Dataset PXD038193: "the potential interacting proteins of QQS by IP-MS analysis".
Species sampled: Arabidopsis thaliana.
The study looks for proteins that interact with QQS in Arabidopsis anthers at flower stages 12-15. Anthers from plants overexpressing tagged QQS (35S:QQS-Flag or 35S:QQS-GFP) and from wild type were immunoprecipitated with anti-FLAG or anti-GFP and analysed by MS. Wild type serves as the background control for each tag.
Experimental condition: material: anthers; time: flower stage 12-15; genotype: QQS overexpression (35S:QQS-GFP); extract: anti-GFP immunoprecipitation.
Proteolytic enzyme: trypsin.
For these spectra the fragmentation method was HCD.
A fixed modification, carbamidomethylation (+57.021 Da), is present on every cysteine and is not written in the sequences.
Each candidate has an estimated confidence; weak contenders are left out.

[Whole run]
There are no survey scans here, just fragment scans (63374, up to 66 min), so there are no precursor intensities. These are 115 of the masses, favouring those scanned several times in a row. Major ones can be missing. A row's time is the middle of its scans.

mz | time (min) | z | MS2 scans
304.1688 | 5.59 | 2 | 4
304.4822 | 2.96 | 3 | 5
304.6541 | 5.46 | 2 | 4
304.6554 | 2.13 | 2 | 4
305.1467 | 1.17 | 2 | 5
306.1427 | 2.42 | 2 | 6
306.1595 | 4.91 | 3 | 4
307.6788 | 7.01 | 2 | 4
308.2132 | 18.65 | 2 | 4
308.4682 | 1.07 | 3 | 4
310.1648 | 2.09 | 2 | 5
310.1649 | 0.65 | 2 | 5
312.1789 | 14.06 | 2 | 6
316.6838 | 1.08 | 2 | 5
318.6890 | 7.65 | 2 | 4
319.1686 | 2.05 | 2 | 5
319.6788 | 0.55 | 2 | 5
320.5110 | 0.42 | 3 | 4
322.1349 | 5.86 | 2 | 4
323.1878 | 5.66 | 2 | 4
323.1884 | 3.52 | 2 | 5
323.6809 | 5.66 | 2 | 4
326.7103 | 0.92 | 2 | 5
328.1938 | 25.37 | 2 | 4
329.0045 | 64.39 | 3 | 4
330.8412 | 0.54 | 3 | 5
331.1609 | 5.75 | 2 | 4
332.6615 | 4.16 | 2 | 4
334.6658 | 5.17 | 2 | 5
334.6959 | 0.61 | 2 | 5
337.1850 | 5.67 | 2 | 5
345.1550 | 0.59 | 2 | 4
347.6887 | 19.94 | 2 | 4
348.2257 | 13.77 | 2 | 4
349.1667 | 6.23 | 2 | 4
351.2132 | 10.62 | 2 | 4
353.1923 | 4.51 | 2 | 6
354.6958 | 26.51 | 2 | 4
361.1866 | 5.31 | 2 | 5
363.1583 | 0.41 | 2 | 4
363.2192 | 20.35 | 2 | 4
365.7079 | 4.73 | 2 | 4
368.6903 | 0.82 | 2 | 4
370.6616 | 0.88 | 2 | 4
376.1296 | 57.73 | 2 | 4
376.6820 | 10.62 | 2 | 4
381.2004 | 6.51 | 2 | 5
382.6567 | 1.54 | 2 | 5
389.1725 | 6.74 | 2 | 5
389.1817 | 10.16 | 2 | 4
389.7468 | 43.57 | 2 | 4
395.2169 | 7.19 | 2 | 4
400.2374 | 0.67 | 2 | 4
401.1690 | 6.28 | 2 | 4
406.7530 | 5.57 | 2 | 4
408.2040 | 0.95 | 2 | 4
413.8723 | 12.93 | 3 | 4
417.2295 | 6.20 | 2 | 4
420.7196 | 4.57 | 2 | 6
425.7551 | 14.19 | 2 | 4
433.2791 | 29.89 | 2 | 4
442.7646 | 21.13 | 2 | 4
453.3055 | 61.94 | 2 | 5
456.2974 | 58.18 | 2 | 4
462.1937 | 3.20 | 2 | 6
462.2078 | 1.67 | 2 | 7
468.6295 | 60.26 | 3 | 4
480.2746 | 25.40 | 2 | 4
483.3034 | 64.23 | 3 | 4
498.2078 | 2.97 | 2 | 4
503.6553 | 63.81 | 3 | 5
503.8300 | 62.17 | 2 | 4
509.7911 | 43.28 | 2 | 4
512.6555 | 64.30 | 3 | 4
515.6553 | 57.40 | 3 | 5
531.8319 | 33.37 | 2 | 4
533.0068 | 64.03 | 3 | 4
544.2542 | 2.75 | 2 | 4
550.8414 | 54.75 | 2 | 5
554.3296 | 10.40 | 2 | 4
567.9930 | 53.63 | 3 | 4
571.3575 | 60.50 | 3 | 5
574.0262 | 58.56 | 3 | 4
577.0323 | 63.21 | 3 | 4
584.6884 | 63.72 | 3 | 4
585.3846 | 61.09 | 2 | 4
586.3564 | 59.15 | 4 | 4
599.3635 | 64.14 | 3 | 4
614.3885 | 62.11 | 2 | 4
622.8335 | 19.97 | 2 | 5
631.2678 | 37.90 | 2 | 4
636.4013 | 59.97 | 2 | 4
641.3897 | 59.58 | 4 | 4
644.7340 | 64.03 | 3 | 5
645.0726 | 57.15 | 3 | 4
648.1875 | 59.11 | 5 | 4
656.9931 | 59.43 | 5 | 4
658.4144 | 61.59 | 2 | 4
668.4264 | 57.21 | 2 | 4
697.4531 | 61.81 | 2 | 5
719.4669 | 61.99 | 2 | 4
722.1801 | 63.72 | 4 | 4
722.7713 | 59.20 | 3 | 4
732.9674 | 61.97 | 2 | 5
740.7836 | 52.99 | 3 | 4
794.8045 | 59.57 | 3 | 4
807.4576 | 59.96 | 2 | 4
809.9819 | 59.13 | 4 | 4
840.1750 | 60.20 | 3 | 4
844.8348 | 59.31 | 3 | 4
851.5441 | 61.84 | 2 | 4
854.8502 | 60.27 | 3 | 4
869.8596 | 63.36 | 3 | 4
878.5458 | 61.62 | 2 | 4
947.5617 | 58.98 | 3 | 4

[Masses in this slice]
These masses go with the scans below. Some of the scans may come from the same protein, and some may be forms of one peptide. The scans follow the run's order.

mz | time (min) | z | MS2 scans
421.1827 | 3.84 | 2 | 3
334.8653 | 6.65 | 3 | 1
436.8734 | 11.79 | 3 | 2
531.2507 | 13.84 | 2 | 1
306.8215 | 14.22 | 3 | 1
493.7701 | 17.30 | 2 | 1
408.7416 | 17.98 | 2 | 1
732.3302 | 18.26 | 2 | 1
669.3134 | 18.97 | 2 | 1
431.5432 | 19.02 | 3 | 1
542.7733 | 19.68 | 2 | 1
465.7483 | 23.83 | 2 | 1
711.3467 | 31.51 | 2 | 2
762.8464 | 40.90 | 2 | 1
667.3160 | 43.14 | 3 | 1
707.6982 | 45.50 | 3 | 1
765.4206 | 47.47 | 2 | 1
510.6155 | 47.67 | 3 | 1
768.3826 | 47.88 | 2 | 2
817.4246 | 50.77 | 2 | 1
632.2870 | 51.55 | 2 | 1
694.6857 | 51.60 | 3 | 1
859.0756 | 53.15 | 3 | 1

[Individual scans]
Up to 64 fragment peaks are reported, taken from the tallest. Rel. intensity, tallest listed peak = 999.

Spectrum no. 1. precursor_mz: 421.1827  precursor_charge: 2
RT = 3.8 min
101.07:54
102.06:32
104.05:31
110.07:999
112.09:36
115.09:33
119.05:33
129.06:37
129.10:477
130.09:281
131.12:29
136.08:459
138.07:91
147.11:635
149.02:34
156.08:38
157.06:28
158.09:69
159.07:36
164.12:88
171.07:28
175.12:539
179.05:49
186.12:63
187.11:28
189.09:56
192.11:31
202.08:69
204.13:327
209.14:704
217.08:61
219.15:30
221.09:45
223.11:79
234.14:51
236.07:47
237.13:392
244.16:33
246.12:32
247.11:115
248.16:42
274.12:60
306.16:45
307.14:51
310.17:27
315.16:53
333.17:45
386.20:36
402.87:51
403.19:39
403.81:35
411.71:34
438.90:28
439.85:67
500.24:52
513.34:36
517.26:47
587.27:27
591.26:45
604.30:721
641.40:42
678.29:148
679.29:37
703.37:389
Candidate: YSEEEGK (probable)
From: Probable alpha,alpha-trehalose-phosphate synthase [UDP-forming] 7 (TPS7, Q9LMI0)
Fragment assignments:
immonium E: 102.06
y1-18: 129.10
y1-17: 130.09
immonium Y: 136.08
y1: 147.11
y2-18: 186.12
y2-17: 187.11
y2: 204.13
a2: 223.11
y3-18: 315.16
y3: 333.17
y5: 591.26
y6: 678.29

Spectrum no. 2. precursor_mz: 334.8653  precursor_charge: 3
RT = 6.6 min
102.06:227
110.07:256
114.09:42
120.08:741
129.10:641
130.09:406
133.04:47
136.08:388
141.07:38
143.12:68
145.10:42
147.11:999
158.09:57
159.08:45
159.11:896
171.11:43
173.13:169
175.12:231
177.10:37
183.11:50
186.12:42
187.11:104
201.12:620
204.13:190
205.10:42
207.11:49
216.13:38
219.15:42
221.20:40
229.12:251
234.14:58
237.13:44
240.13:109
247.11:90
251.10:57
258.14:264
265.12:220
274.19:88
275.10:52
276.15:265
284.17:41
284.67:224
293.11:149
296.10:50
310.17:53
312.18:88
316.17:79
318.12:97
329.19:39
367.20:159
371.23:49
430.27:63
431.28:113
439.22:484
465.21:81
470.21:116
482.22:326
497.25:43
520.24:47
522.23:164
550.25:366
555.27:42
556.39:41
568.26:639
Candidate: unidentified

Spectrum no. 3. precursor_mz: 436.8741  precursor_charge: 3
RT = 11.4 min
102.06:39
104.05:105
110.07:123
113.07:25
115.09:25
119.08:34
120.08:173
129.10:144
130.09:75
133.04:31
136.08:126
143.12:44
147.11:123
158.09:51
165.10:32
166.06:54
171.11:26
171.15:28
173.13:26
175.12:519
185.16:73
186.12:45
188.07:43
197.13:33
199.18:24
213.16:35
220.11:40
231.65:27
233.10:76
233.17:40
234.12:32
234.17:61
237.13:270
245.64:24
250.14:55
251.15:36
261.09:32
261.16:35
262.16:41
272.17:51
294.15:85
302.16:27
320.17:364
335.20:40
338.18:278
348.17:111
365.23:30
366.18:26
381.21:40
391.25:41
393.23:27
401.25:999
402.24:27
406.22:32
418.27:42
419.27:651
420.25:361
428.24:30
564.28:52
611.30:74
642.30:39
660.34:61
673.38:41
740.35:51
Candidate: VLHGM[+15.9949]EGYCVK (probable)
From: T-complex protein 1 subunit delta (CCT4, Q9LV21)
Fragment assignments:
immonium E: 102.06
immonium M: 104.05
immonium H: 110.07
y1-18: 129.10
y1-17: 130.09
immonium C(cam): 133.04
immonium Y: 136.08
y1: 147.11
a2: 185.16
b2: 213.16
y3: 406.22
b7: 740.35

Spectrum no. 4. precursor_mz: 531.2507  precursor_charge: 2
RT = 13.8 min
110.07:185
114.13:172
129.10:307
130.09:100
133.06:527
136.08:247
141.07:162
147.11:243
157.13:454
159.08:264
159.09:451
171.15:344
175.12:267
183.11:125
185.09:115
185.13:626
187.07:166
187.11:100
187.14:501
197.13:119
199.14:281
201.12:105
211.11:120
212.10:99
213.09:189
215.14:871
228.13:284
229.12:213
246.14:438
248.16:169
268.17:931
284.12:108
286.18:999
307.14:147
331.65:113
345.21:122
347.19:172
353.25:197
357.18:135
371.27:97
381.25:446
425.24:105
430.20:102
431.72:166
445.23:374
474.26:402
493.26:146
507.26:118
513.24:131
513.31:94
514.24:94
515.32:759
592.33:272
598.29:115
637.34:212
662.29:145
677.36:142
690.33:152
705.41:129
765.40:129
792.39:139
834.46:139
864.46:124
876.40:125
Candidate: GDPDAVSICK (probable)
From: Probable ubiquitin-like-specific protease 2B (ULP2B, Q8L7S0)
Fragment assignments:
y1-18: 129.10
y1-17: 130.09
y1: 147.11
y2: 307.14
y8(2+): 445.23
y4: 507.26
y6: 677.36
y7: 792.39
Looks chimeric with: LNEIVTSGTK (2+, m/z 531.29): b2 228.13, y2 248.16, b3 357.18, y5 493.26, y6 592.33, y7 705.41, y8 834.46

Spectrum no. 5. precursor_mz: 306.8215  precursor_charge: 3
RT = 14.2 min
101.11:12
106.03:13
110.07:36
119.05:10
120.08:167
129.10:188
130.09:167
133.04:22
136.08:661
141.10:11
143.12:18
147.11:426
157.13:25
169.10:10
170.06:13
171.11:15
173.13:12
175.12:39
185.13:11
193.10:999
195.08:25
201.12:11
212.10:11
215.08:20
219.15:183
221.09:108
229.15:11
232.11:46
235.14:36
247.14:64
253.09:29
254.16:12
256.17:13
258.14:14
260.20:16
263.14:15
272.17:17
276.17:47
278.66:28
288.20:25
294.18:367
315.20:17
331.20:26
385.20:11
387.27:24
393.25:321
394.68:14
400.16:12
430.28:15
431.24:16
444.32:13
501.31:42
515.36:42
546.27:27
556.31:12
Candidate: ICVDHFK (probable)
From: Probable alpha,alpha-trehalose-phosphate synthase [UDP-forming] 7 (TPS7, Q9LMI0)
Fragment assignments:
immonium K: 101.11
immonium H: 110.07
immonium F: 120.08
y1-18: 129.10
y1-17: 130.09
immonium C(cam): 133.04
y1: 147.11
y2-18: 276.17
y2: 294.18
y6-17(2+): 394.68
DHF internal: 400.16
y3: 431.24
y4: 546.27

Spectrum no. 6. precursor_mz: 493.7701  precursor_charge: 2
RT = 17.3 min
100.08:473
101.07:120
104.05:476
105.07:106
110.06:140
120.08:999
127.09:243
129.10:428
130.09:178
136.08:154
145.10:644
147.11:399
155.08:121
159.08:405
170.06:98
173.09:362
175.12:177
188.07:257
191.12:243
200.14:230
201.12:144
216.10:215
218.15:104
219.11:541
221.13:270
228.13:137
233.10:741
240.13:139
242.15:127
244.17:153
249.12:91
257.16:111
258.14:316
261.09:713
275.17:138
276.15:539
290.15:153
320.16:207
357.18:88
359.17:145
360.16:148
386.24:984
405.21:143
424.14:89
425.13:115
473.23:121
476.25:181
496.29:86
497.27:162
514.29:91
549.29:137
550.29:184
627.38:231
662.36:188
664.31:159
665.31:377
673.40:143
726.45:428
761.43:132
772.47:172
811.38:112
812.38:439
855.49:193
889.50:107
Candidate: MEVLQPAAK (secure)
From: T-complex protein 1 subunit delta (CCT4, Q9LV21)
Fragment assignments:
immonium Q: 101.07
immonium M: 104.05
y1-18: 129.10
y1-17: 130.09
y1: 147.11
y2-18: 200.14
y2-17: 201.12
y2: 218.15
a2: 233.10
PAA internal: 240.13
b2: 261.09
b3: 360.16
y4: 386.24
y5-17: 497.27
y5: 514.29
y6: 627.38
y7: 726.45
y8: 855.49

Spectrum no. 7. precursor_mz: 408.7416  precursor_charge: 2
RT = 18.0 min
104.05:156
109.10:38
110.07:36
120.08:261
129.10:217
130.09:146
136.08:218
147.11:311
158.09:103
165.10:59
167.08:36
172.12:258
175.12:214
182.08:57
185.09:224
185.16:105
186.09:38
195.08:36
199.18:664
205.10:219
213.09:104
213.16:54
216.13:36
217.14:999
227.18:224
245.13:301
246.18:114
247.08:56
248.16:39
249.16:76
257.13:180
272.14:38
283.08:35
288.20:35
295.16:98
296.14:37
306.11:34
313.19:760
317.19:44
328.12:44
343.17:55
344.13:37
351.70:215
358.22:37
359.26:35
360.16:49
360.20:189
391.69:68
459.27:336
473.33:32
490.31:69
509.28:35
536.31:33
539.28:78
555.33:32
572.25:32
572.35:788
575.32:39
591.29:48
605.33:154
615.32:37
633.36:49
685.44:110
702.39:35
Candidate: MIIVANR (secure)
From: Probable alpha,alpha-trehalose-phosphate synthase [UDP-forming] 7 (TPS7, Q9LMI0)
Fragment assignments:
immonium M: 104.05
y1-17: 158.09
y1: 175.12
a2: 217.14
b2: 245.13
y2-17: 272.14
y3-17: 343.17
b3: 358.22
y3: 360.20
y4: 459.27
y5-17: 555.33
y5: 572.35
y6: 685.44
Looks chimeric with: DPDMLVK (2+, m/z 409.21): y1 147.11, b2 213.09, y2 246.18, b3 328.12, y3 359.26, y4 490.31, y5 605.33, y6 702.39

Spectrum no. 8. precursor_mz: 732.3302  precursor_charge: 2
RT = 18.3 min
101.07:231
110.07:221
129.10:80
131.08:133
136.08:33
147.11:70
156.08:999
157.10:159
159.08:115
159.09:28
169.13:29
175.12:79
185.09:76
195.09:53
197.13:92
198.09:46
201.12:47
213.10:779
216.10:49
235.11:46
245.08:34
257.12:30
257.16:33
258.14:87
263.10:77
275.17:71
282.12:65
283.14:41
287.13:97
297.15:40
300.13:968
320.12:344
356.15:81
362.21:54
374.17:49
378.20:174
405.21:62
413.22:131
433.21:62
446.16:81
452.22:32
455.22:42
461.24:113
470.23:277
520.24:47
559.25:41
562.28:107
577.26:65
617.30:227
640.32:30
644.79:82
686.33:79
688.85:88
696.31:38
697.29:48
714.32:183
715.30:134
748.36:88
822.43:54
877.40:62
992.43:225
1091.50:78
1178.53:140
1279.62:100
Candidate: not identified

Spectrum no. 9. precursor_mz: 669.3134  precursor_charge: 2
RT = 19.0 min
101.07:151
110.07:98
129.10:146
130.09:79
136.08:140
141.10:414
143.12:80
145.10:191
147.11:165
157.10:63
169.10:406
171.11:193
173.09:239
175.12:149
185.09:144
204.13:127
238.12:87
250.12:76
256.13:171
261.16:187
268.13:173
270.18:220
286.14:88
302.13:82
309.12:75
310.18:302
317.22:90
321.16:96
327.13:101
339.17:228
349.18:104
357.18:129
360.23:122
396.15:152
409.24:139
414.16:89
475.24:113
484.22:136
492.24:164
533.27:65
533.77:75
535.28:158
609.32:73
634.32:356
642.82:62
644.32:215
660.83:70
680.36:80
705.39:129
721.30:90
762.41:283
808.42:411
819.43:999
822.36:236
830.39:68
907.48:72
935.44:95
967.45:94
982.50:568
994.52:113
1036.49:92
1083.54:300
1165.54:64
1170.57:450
Candidate: TAETLTMDYHR (probable)
From: UDP-glucuronic acid decarboxylase 2 (UXS2, Q9LZI2) (or a close relative)
Fragment assignments:
immonium H: 110.07
immonium Y: 136.08
a2: 145.10
b2: 173.09
y1: 175.12
b3: 302.13
y3: 475.24
y5: 721.30
y6: 822.36
y7: 935.44
y8: 1036.49
y9: 1165.54
Looks chimeric with: APSTYGGGLSVSSR (2+, m/z 669.84): b2 169.10, b3 256.13, y3 349.18, b4 357.18, y5 535.28, y7 705.39, y8 762.41, y9 819.43, y10 982.50, y11 1083.54, y12 1170.57

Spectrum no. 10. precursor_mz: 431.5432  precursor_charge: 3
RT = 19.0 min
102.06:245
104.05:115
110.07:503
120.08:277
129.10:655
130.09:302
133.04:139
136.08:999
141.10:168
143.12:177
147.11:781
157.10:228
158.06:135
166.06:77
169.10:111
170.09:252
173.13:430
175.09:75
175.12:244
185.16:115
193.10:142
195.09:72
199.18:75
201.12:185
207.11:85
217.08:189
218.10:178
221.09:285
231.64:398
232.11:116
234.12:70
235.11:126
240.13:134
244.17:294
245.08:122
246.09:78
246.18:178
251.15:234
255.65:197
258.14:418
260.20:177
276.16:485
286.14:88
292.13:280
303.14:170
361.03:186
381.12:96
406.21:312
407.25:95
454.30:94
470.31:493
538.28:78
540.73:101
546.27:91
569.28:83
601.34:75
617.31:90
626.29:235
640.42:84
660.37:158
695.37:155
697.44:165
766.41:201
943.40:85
Candidate: VLHGMEGYCVK (secure)
From: T-complex protein 1 subunit delta (CCT4, Q9LV21)
Fragment assignments:
immonium E: 102.06
immonium M: 104.05
immonium H: 110.07
y1-18: 129.10
y1-17: 130.09
immonium C(cam): 133.04
immonium Y: 136.08
y1: 147.11
a2: 185.16
y2: 246.18
GYC internal: 381.12
y3: 406.21
b4: 407.25
b5: 538.28
y9(2+): 540.73
y4: 569.28
y5: 626.29
y8: 943.40

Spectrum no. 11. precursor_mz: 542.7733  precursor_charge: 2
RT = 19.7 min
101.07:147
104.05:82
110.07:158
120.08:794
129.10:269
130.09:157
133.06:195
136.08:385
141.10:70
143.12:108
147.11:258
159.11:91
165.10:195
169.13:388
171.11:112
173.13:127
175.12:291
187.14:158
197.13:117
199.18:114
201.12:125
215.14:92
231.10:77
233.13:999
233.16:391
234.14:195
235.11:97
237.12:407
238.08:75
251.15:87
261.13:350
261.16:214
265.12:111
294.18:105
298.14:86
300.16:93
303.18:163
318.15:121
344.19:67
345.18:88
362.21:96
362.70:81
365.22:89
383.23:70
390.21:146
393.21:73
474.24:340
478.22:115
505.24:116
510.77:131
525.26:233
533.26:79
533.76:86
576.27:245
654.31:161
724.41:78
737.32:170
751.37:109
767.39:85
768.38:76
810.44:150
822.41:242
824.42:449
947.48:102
Candidate: M[+15.9949]LGLEYQSK (secure)
From: Probable alpha,alpha-trehalose-phosphate synthase [UDP-forming] 7 (TPS7, Q9LMI0)
Fragment assignments:
immonium Q: 101.07
immonium M: 104.05
y1-18: 129.10
y1-17: 130.09
immonium Y: 136.08
y1: 147.11
b2-64: 197.13
a2: 233.13
y2: 234.14
b2: 261.13
GLE internal: 300.16
b3: 318.15
y3-18: 344.19
y3-17: 345.18
y3: 362.21
precursor-64(2+): 510.77
y4: 525.26
precursor-18(2+): 533.76
y5: 654.31
y6: 767.39
y7: 824.42

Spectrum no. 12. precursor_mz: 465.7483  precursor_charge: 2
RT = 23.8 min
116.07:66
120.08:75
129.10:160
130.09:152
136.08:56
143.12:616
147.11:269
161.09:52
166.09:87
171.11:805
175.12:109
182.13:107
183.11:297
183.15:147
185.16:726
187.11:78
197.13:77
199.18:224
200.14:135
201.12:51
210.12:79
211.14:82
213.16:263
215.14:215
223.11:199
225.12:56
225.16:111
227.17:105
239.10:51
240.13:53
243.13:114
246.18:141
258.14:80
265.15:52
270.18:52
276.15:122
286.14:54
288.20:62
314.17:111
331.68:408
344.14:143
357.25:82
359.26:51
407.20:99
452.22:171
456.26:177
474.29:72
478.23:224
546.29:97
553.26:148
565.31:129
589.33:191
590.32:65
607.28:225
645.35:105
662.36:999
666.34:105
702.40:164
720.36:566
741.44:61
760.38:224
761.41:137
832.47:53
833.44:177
Candidate: GIDVEEIR (secure)
From: Probable alpha,alpha-trehalose-phosphate synthase [UDP-forming] 7 (TPS7, Q9LMI0)
Fragment assignments:
a2: 143.12
b2: 171.11
y1: 175.12
a3: 258.14
b3: 286.14
y2: 288.20
y5-18(2+): 314.17
DVE internal: 344.14
y4: 546.29
y6: 760.38

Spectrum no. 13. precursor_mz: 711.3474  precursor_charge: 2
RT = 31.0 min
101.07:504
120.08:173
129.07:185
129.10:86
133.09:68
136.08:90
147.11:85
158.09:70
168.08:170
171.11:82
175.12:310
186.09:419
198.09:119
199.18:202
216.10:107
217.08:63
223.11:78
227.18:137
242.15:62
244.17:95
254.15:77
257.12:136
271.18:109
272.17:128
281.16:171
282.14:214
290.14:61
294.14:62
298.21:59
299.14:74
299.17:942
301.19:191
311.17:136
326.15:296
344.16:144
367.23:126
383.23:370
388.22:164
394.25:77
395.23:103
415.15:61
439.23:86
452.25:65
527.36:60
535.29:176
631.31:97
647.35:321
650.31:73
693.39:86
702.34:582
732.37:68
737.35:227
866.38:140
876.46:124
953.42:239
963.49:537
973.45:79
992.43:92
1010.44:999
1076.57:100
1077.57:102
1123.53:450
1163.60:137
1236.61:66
Candidate: QGLLGSESDFSGPK (secure)
From: Probable alpha,alpha-trehalose-phosphate synthase [UDP-forming] 7 (TPS7, Q9LMI0)
Fragment assignments:
a1: 101.07
immonium F: 120.08
y1-18: 129.10
y1: 147.11
a2: 158.09
b2-18: 168.08
GL internal: 171.11
b2: 186.09
LL-28 internal: 199.18
SE internal: 217.08
LL internal: 227.18
y2: 244.17
a3: 271.18
b3-18: 281.16
b3-17: 282.14
b3: 299.17
y3: 301.19
y4: 388.22
b4-17: 395.23
b5-17: 452.25
y5: 535.29
y6: 650.31
precursor-18(2+): 702.34
y7: 737.35
y8: 866.38
y9: 953.42
y10-18: 992.43
y10: 1010.44
y11: 1123.53
y12: 1236.61
Looks chimeric with: GAQSISTQPFLDR (2+, m/z 710.36): b2 129.07, y1 175.12, b3 257.12, y2 290.14, b4 344.16, y5 647.35, y7 876.46, y8 963.49, y9 1076.57, y10 1163.60

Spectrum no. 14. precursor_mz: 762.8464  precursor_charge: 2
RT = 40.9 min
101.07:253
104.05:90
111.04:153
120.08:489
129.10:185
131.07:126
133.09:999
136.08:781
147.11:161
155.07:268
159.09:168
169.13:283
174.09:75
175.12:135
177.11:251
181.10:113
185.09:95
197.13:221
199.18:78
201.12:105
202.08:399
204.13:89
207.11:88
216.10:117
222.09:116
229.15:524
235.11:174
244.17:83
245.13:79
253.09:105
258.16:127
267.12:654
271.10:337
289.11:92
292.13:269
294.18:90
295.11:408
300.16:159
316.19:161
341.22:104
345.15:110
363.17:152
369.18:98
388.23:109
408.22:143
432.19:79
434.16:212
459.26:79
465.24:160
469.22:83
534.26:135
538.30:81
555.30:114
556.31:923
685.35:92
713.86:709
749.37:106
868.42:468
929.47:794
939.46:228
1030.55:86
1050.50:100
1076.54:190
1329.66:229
Candidate: MYYQAPSEFGFGK (secure)
From: Protein EARLY RESPONSIVE TO DEHYDRATION 15 (ERD15, Q39096)
Fragment assignments:
immonium Q: 101.07
immonium M: 104.05
immonium F: 120.08
y1-18: 129.10
immonium Y: 136.08
y1: 147.11
y2: 204.13
a2: 267.12
b2: 295.11
YQA internal: 363.17
y4: 408.22
y10(2+): 534.26
y5: 555.30
y8: 868.42
y9: 939.46
y10-17: 1050.50

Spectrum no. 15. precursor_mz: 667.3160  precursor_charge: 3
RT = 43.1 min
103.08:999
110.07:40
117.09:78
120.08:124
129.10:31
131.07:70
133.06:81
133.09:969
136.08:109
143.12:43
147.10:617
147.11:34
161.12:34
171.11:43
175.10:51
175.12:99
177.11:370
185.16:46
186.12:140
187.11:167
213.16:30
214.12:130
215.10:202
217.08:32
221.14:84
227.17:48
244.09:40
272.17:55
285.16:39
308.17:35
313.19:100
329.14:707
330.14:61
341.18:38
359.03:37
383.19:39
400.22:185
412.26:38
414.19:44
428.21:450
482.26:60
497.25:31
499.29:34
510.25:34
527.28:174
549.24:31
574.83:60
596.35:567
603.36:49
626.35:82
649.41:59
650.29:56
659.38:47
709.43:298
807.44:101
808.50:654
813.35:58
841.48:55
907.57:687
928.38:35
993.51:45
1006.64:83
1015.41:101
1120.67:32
Candidate: TDIEQSIVVSDYTQMDR (probable)
From: T-complex protein 1 subunit delta (CCT4, Q9LV21)
Fragment assignments:
immonium Y: 136.08
y1: 175.12
b2: 217.08
y4: 549.24
y5: 650.29
y6: 813.35
y7: 928.38
y8: 1015.41
Looks chimeric with: DVNVVVIPAGVPR (2+, m/z 667.89): b2 215.10, y2 272.17, b3 329.14, b4 428.21, b5 527.28, y6 596.35, b6 626.35, y7 709.43, y8 808.50, y9 907.57, y10 1006.64

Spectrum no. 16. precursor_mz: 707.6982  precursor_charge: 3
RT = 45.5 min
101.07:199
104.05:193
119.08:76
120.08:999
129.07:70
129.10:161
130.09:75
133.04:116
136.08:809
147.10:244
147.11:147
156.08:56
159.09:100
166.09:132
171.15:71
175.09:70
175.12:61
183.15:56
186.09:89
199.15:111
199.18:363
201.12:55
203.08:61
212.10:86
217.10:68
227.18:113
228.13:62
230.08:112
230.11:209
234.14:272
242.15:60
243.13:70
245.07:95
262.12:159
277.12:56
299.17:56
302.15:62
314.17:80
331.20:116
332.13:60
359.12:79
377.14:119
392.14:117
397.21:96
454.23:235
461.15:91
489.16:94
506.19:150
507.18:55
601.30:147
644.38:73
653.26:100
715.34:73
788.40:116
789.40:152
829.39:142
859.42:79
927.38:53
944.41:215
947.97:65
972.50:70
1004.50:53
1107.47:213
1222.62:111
Candidate: LLCDNALVFACTVGQKPSK (probable)
From: Probable alpha,alpha-trehalose-phosphate synthase [UDP-forming] 7 (TPS7, Q9LMI0)
Fragment assignments:
immonium Q: 101.07
immonium F: 120.08
y1-18: 129.10
y1-17: 130.09
immonium C(cam): 133.04
y1: 147.11
a2: 199.18
b2: 227.18
y2: 234.14
NAL internal: 299.17
y3-17: 314.17
y3: 331.20
CDNA internal: 461.15
y6: 644.38
y17(2+): 947.97
y9: 1004.50
y11: 1222.62

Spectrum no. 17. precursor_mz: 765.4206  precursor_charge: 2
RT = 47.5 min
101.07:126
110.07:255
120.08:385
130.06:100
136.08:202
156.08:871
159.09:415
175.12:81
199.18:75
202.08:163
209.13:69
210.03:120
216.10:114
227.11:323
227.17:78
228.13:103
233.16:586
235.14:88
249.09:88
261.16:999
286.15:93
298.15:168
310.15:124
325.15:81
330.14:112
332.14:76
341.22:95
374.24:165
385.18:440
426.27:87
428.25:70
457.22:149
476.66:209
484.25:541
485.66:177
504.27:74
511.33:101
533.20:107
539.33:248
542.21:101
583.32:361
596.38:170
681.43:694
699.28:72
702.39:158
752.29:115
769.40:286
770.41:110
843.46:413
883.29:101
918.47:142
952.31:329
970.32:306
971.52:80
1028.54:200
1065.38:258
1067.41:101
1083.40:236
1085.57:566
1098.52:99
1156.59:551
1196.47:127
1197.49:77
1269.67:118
Candidate: FLIAGGGAPEIELSR (secure)
From: T-complex protein 1 subunit delta (CCT4, Q9LV21)
Fragment assignments:
immonium F: 120.08
y1: 175.12
a2: 233.16
b2: 261.16
b3: 374.24
y4: 504.27
y7: 843.46
y9: 971.52
y10: 1028.54
y11: 1085.57
y12: 1156.59
y13: 1269.67

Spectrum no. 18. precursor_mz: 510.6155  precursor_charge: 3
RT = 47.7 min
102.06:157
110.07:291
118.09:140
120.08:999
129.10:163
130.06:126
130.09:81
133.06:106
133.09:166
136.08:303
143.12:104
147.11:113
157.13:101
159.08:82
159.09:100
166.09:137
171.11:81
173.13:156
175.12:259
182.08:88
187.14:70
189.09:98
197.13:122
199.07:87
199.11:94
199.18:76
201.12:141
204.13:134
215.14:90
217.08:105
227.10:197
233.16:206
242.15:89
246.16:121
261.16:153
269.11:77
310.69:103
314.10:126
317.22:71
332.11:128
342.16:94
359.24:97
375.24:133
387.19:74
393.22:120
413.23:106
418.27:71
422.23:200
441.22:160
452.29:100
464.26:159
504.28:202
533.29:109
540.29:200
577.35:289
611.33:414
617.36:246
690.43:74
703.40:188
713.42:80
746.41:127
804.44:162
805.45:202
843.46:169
The same neutral mass as scan 17, at another charge and at about the same time. The peaks in common include scan 17's b2, y1, y4 and y7.
Candidate: FLIAGGGAPEIELSR (secure)
From: T-complex protein 1 subunit delta (CCT4, Q9LV21)
Fragment assignments:
immonium E: 102.06
immonium F: 120.08
y1: 175.12
a2: 233.16
IAG internal: 242.15
b2: 261.16
y3: 375.24
y7-18(2+): 413.23
y7(2+): 422.23
y4: 504.28
y5: 617.36
y6: 746.41
y7: 843.46

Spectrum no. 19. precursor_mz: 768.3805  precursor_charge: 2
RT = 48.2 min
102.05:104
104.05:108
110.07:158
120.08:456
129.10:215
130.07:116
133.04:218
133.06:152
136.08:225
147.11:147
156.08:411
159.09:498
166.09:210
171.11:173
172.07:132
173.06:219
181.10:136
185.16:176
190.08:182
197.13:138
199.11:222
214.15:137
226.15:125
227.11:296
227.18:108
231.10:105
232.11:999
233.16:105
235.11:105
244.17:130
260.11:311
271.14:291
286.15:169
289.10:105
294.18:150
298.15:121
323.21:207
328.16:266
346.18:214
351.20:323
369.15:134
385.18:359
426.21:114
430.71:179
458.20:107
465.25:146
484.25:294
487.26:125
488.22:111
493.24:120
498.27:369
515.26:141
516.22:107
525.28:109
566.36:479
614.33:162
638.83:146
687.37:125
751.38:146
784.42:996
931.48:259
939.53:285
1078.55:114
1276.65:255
Candidate: CVPTFFPPDLQSK (secure)
From: Probable alpha,alpha-trehalose-phosphate synthase [UDP-forming] 7 (TPS7, Q9LMI0)
Fragment assignments:
immonium F: 120.08
y1-18: 129.10
a1: 133.04
y1: 147.11
a2: 232.11
b2: 260.11
PTF-18 internal: 328.16
PTF internal: 346.18
b4: 458.20
PTFF internal: 493.24
y11(2+): 638.83
y6: 687.37
y7: 784.42
y8: 931.48
y9: 1078.55
y11: 1276.65

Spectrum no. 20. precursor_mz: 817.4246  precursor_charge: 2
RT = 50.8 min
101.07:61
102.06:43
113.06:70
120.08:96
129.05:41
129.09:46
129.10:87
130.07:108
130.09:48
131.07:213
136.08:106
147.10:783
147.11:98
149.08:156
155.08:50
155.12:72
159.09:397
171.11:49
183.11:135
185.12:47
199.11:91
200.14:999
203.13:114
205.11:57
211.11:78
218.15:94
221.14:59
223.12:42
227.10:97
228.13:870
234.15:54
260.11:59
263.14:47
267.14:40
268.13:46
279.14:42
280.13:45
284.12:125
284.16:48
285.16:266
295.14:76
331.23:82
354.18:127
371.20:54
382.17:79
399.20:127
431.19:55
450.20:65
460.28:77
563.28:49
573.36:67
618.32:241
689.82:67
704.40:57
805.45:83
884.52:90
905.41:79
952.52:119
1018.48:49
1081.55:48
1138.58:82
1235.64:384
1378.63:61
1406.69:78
Candidate: NLGNPGEFTMLELAK (probable)
From: UDP-glucuronic acid decarboxylase 2 (UXS2, Q9LZI2) (or a close relative)
Fragment assignments:
immonium E: 102.06
immonium F: 120.08
y1-18: 129.10
y1-17: 130.09
y1: 147.11
PG internal: 155.08
LG internal: 171.11
a2: 200.14
b2-17: 211.11
y2: 218.15
b2: 228.13
b3-18: 267.14
b3-17: 268.13
PGE internal: 284.12
b3: 285.16
y3: 331.23
a4: 371.20
b4-17: 382.17
b4: 399.20
PGEF internal: 431.19
y4: 460.28
y5: 573.36
y11(2+): 618.32
y6: 704.40
y7: 805.45
y8: 952.52
y9: 1081.55
y10: 1138.58
y11: 1235.64
y13: 1406.69

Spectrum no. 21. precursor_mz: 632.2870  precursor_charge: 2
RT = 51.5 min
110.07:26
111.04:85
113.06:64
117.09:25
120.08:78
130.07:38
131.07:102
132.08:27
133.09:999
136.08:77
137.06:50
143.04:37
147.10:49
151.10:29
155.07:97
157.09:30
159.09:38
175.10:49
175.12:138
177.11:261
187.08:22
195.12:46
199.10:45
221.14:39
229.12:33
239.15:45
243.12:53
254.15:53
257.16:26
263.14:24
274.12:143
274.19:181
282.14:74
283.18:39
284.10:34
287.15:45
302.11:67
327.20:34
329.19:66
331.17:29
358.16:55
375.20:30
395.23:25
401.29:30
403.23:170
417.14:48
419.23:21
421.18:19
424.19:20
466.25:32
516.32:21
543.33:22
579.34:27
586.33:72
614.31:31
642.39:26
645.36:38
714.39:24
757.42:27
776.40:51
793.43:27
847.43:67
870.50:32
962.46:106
Candidate: DWDAMEDLLR (secure)
From: Actin-related protein 7 (ARP7, Q8L4Y5)
Fragment assignments:
immonium W: 159.09
y1: 175.12
a2: 274.12
b2-18: 284.10
b2: 302.11
y3: 401.29
b3: 417.14
y4: 516.32
y5: 645.36
y6: 776.40
y7: 847.43
y8: 962.46

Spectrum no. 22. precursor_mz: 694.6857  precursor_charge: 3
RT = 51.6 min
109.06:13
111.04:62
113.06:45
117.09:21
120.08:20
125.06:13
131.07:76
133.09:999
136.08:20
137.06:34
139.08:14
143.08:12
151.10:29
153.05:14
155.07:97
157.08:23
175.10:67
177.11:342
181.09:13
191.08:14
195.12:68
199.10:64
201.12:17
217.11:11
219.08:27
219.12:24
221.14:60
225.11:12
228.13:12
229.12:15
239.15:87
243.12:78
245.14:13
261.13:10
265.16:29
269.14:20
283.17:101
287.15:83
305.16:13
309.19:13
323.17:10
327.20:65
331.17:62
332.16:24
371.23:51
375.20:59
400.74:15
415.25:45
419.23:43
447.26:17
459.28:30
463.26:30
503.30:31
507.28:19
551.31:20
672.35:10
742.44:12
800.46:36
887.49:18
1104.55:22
Candidate: SMLVASEFIGCSPSLSGAIR (probable)
From: Probable alpha,alpha-trehalose-phosphate synthase [UDP-forming] 7 (TPS7, Q9LMI0)
Fragment assignments:
immonium F: 120.08
a2: 191.08
b2: 219.08
b3: 332.16
y8(2+): 400.74
y8: 800.46
y9: 887.49
y11: 1104.55

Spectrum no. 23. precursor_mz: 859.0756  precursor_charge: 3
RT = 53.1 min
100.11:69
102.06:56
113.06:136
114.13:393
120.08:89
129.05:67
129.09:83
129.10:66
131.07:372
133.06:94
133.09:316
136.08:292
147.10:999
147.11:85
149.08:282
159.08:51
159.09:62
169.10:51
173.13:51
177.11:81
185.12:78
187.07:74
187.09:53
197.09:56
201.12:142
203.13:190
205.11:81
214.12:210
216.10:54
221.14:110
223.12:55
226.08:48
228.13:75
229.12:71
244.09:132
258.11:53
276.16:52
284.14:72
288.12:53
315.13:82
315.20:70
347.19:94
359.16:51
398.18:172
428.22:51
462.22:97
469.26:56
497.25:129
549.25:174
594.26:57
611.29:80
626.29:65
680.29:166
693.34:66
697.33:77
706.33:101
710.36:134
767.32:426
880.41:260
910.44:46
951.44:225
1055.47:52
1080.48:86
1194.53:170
Candidate: VNPWNVEATGEALNEALSMSDAEK (secure)
From: Probable alpha,alpha-trehalose-phosphate synthase [UDP-forming] 7 (TPS7, Q9LMI0)
Fragment assignments:
immonium E: 102.06
y1-18: 129.10
y1: 147.11
immonium W: 159.09
b2-17: 197.09
b2: 214.12
GEA internal: 258.11
y2: 276.16
TGE internal: 288.12
NEA internal: 315.13
y3: 347.19
EATG internal: 359.16
NPW internal: 398.18
EALN internal: 428.22
y4: 462.22
a4: 469.26
b4: 497.25
y5: 549.25
b5-17: 594.26
b5: 611.29
PWNVE internal: 626.29
y6: 680.29
b6-17: 693.34
PWNVEA internal: 697.33
b6: 710.36
y7: 767.32
y8: 880.41
b8: 910.44
y9: 951.44
y10: 1080.48
y11: 1194.53

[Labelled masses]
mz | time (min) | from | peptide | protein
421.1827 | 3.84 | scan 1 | YSEEEGK | TPS7
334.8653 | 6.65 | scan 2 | unknown | -
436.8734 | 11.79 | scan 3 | VLHGM[+15.9949]EGYCVK | CCT4
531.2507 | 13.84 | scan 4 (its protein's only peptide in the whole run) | GDPDAVSICK | ULP2B (rests on one peptide)
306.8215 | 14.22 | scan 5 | ICVDHFK | TPS7
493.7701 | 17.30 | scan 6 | MEVLQPAAK | CCT4
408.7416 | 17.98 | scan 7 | MIIVANR | TPS7
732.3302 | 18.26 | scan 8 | unknown | -
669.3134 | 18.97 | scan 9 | TAETLTMDYHR | UXS2 (or a close relative)
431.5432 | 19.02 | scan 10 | VLHGMEGYCVK | CCT4
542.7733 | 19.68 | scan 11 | M[+15.9949]LGLEYQSK | TPS7
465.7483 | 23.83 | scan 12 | GIDVEEIR | TPS7
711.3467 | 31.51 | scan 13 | QGLLGSESDFSGPK | TPS7
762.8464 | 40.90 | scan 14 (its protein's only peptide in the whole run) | MYYQAPSEFGFGK | ERD15 (rests on one peptide)
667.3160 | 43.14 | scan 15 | TDIEQSIVVSDYTQMDR | CCT4
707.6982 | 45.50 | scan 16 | LLCDNALVFACTVGQKPSK | TPS7
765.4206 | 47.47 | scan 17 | FLIAGGGAPEIELSR | CCT4
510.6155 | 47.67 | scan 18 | FLIAGGGAPEIELSR | CCT4
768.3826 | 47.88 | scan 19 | CVPTFFPPDLQSK | TPS7
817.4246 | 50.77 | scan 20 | NLGNPGEFTMLELAK | UXS2 (or a close relative)
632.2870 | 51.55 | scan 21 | DWDAMEDLLR | ARP7
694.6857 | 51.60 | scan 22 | SMLVASEFIGCSPSLSGAIR | TPS7
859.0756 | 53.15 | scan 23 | VNPWNVEATGEALNEALSMSDAEK | TPS7

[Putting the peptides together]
- Scans 1, 5, 7, 11, 12, 13, 16, 19, 22 and 23: 10 peptides of Probable alpha,alpha-trehalose-phosphate synthase [UDP-forming] 7 (TPS7, Q9LMI0). These scans cover residues 61-67, 130-142, 274-282, 315-321, 381-388, 453-466, 468-511, 541-547 and 797-815 of its 851 residues.
- Scans 3, 6, 10, 15, 17 and 18: 4 peptides of T-complex protein 1 subunit delta (CCT4, Q9LV21). These scans cover residues 77-85, 256-272, 417-431 and 439-449 of its 536 residues.
- Scans 9 and 20: 2 peptides of UDP-glucuronic acid decarboxylase 2 (UXS2, Q9LZI2). These scans cover residues 267-277 and 352-366 of its 445 residues. Each could also come from a close relative.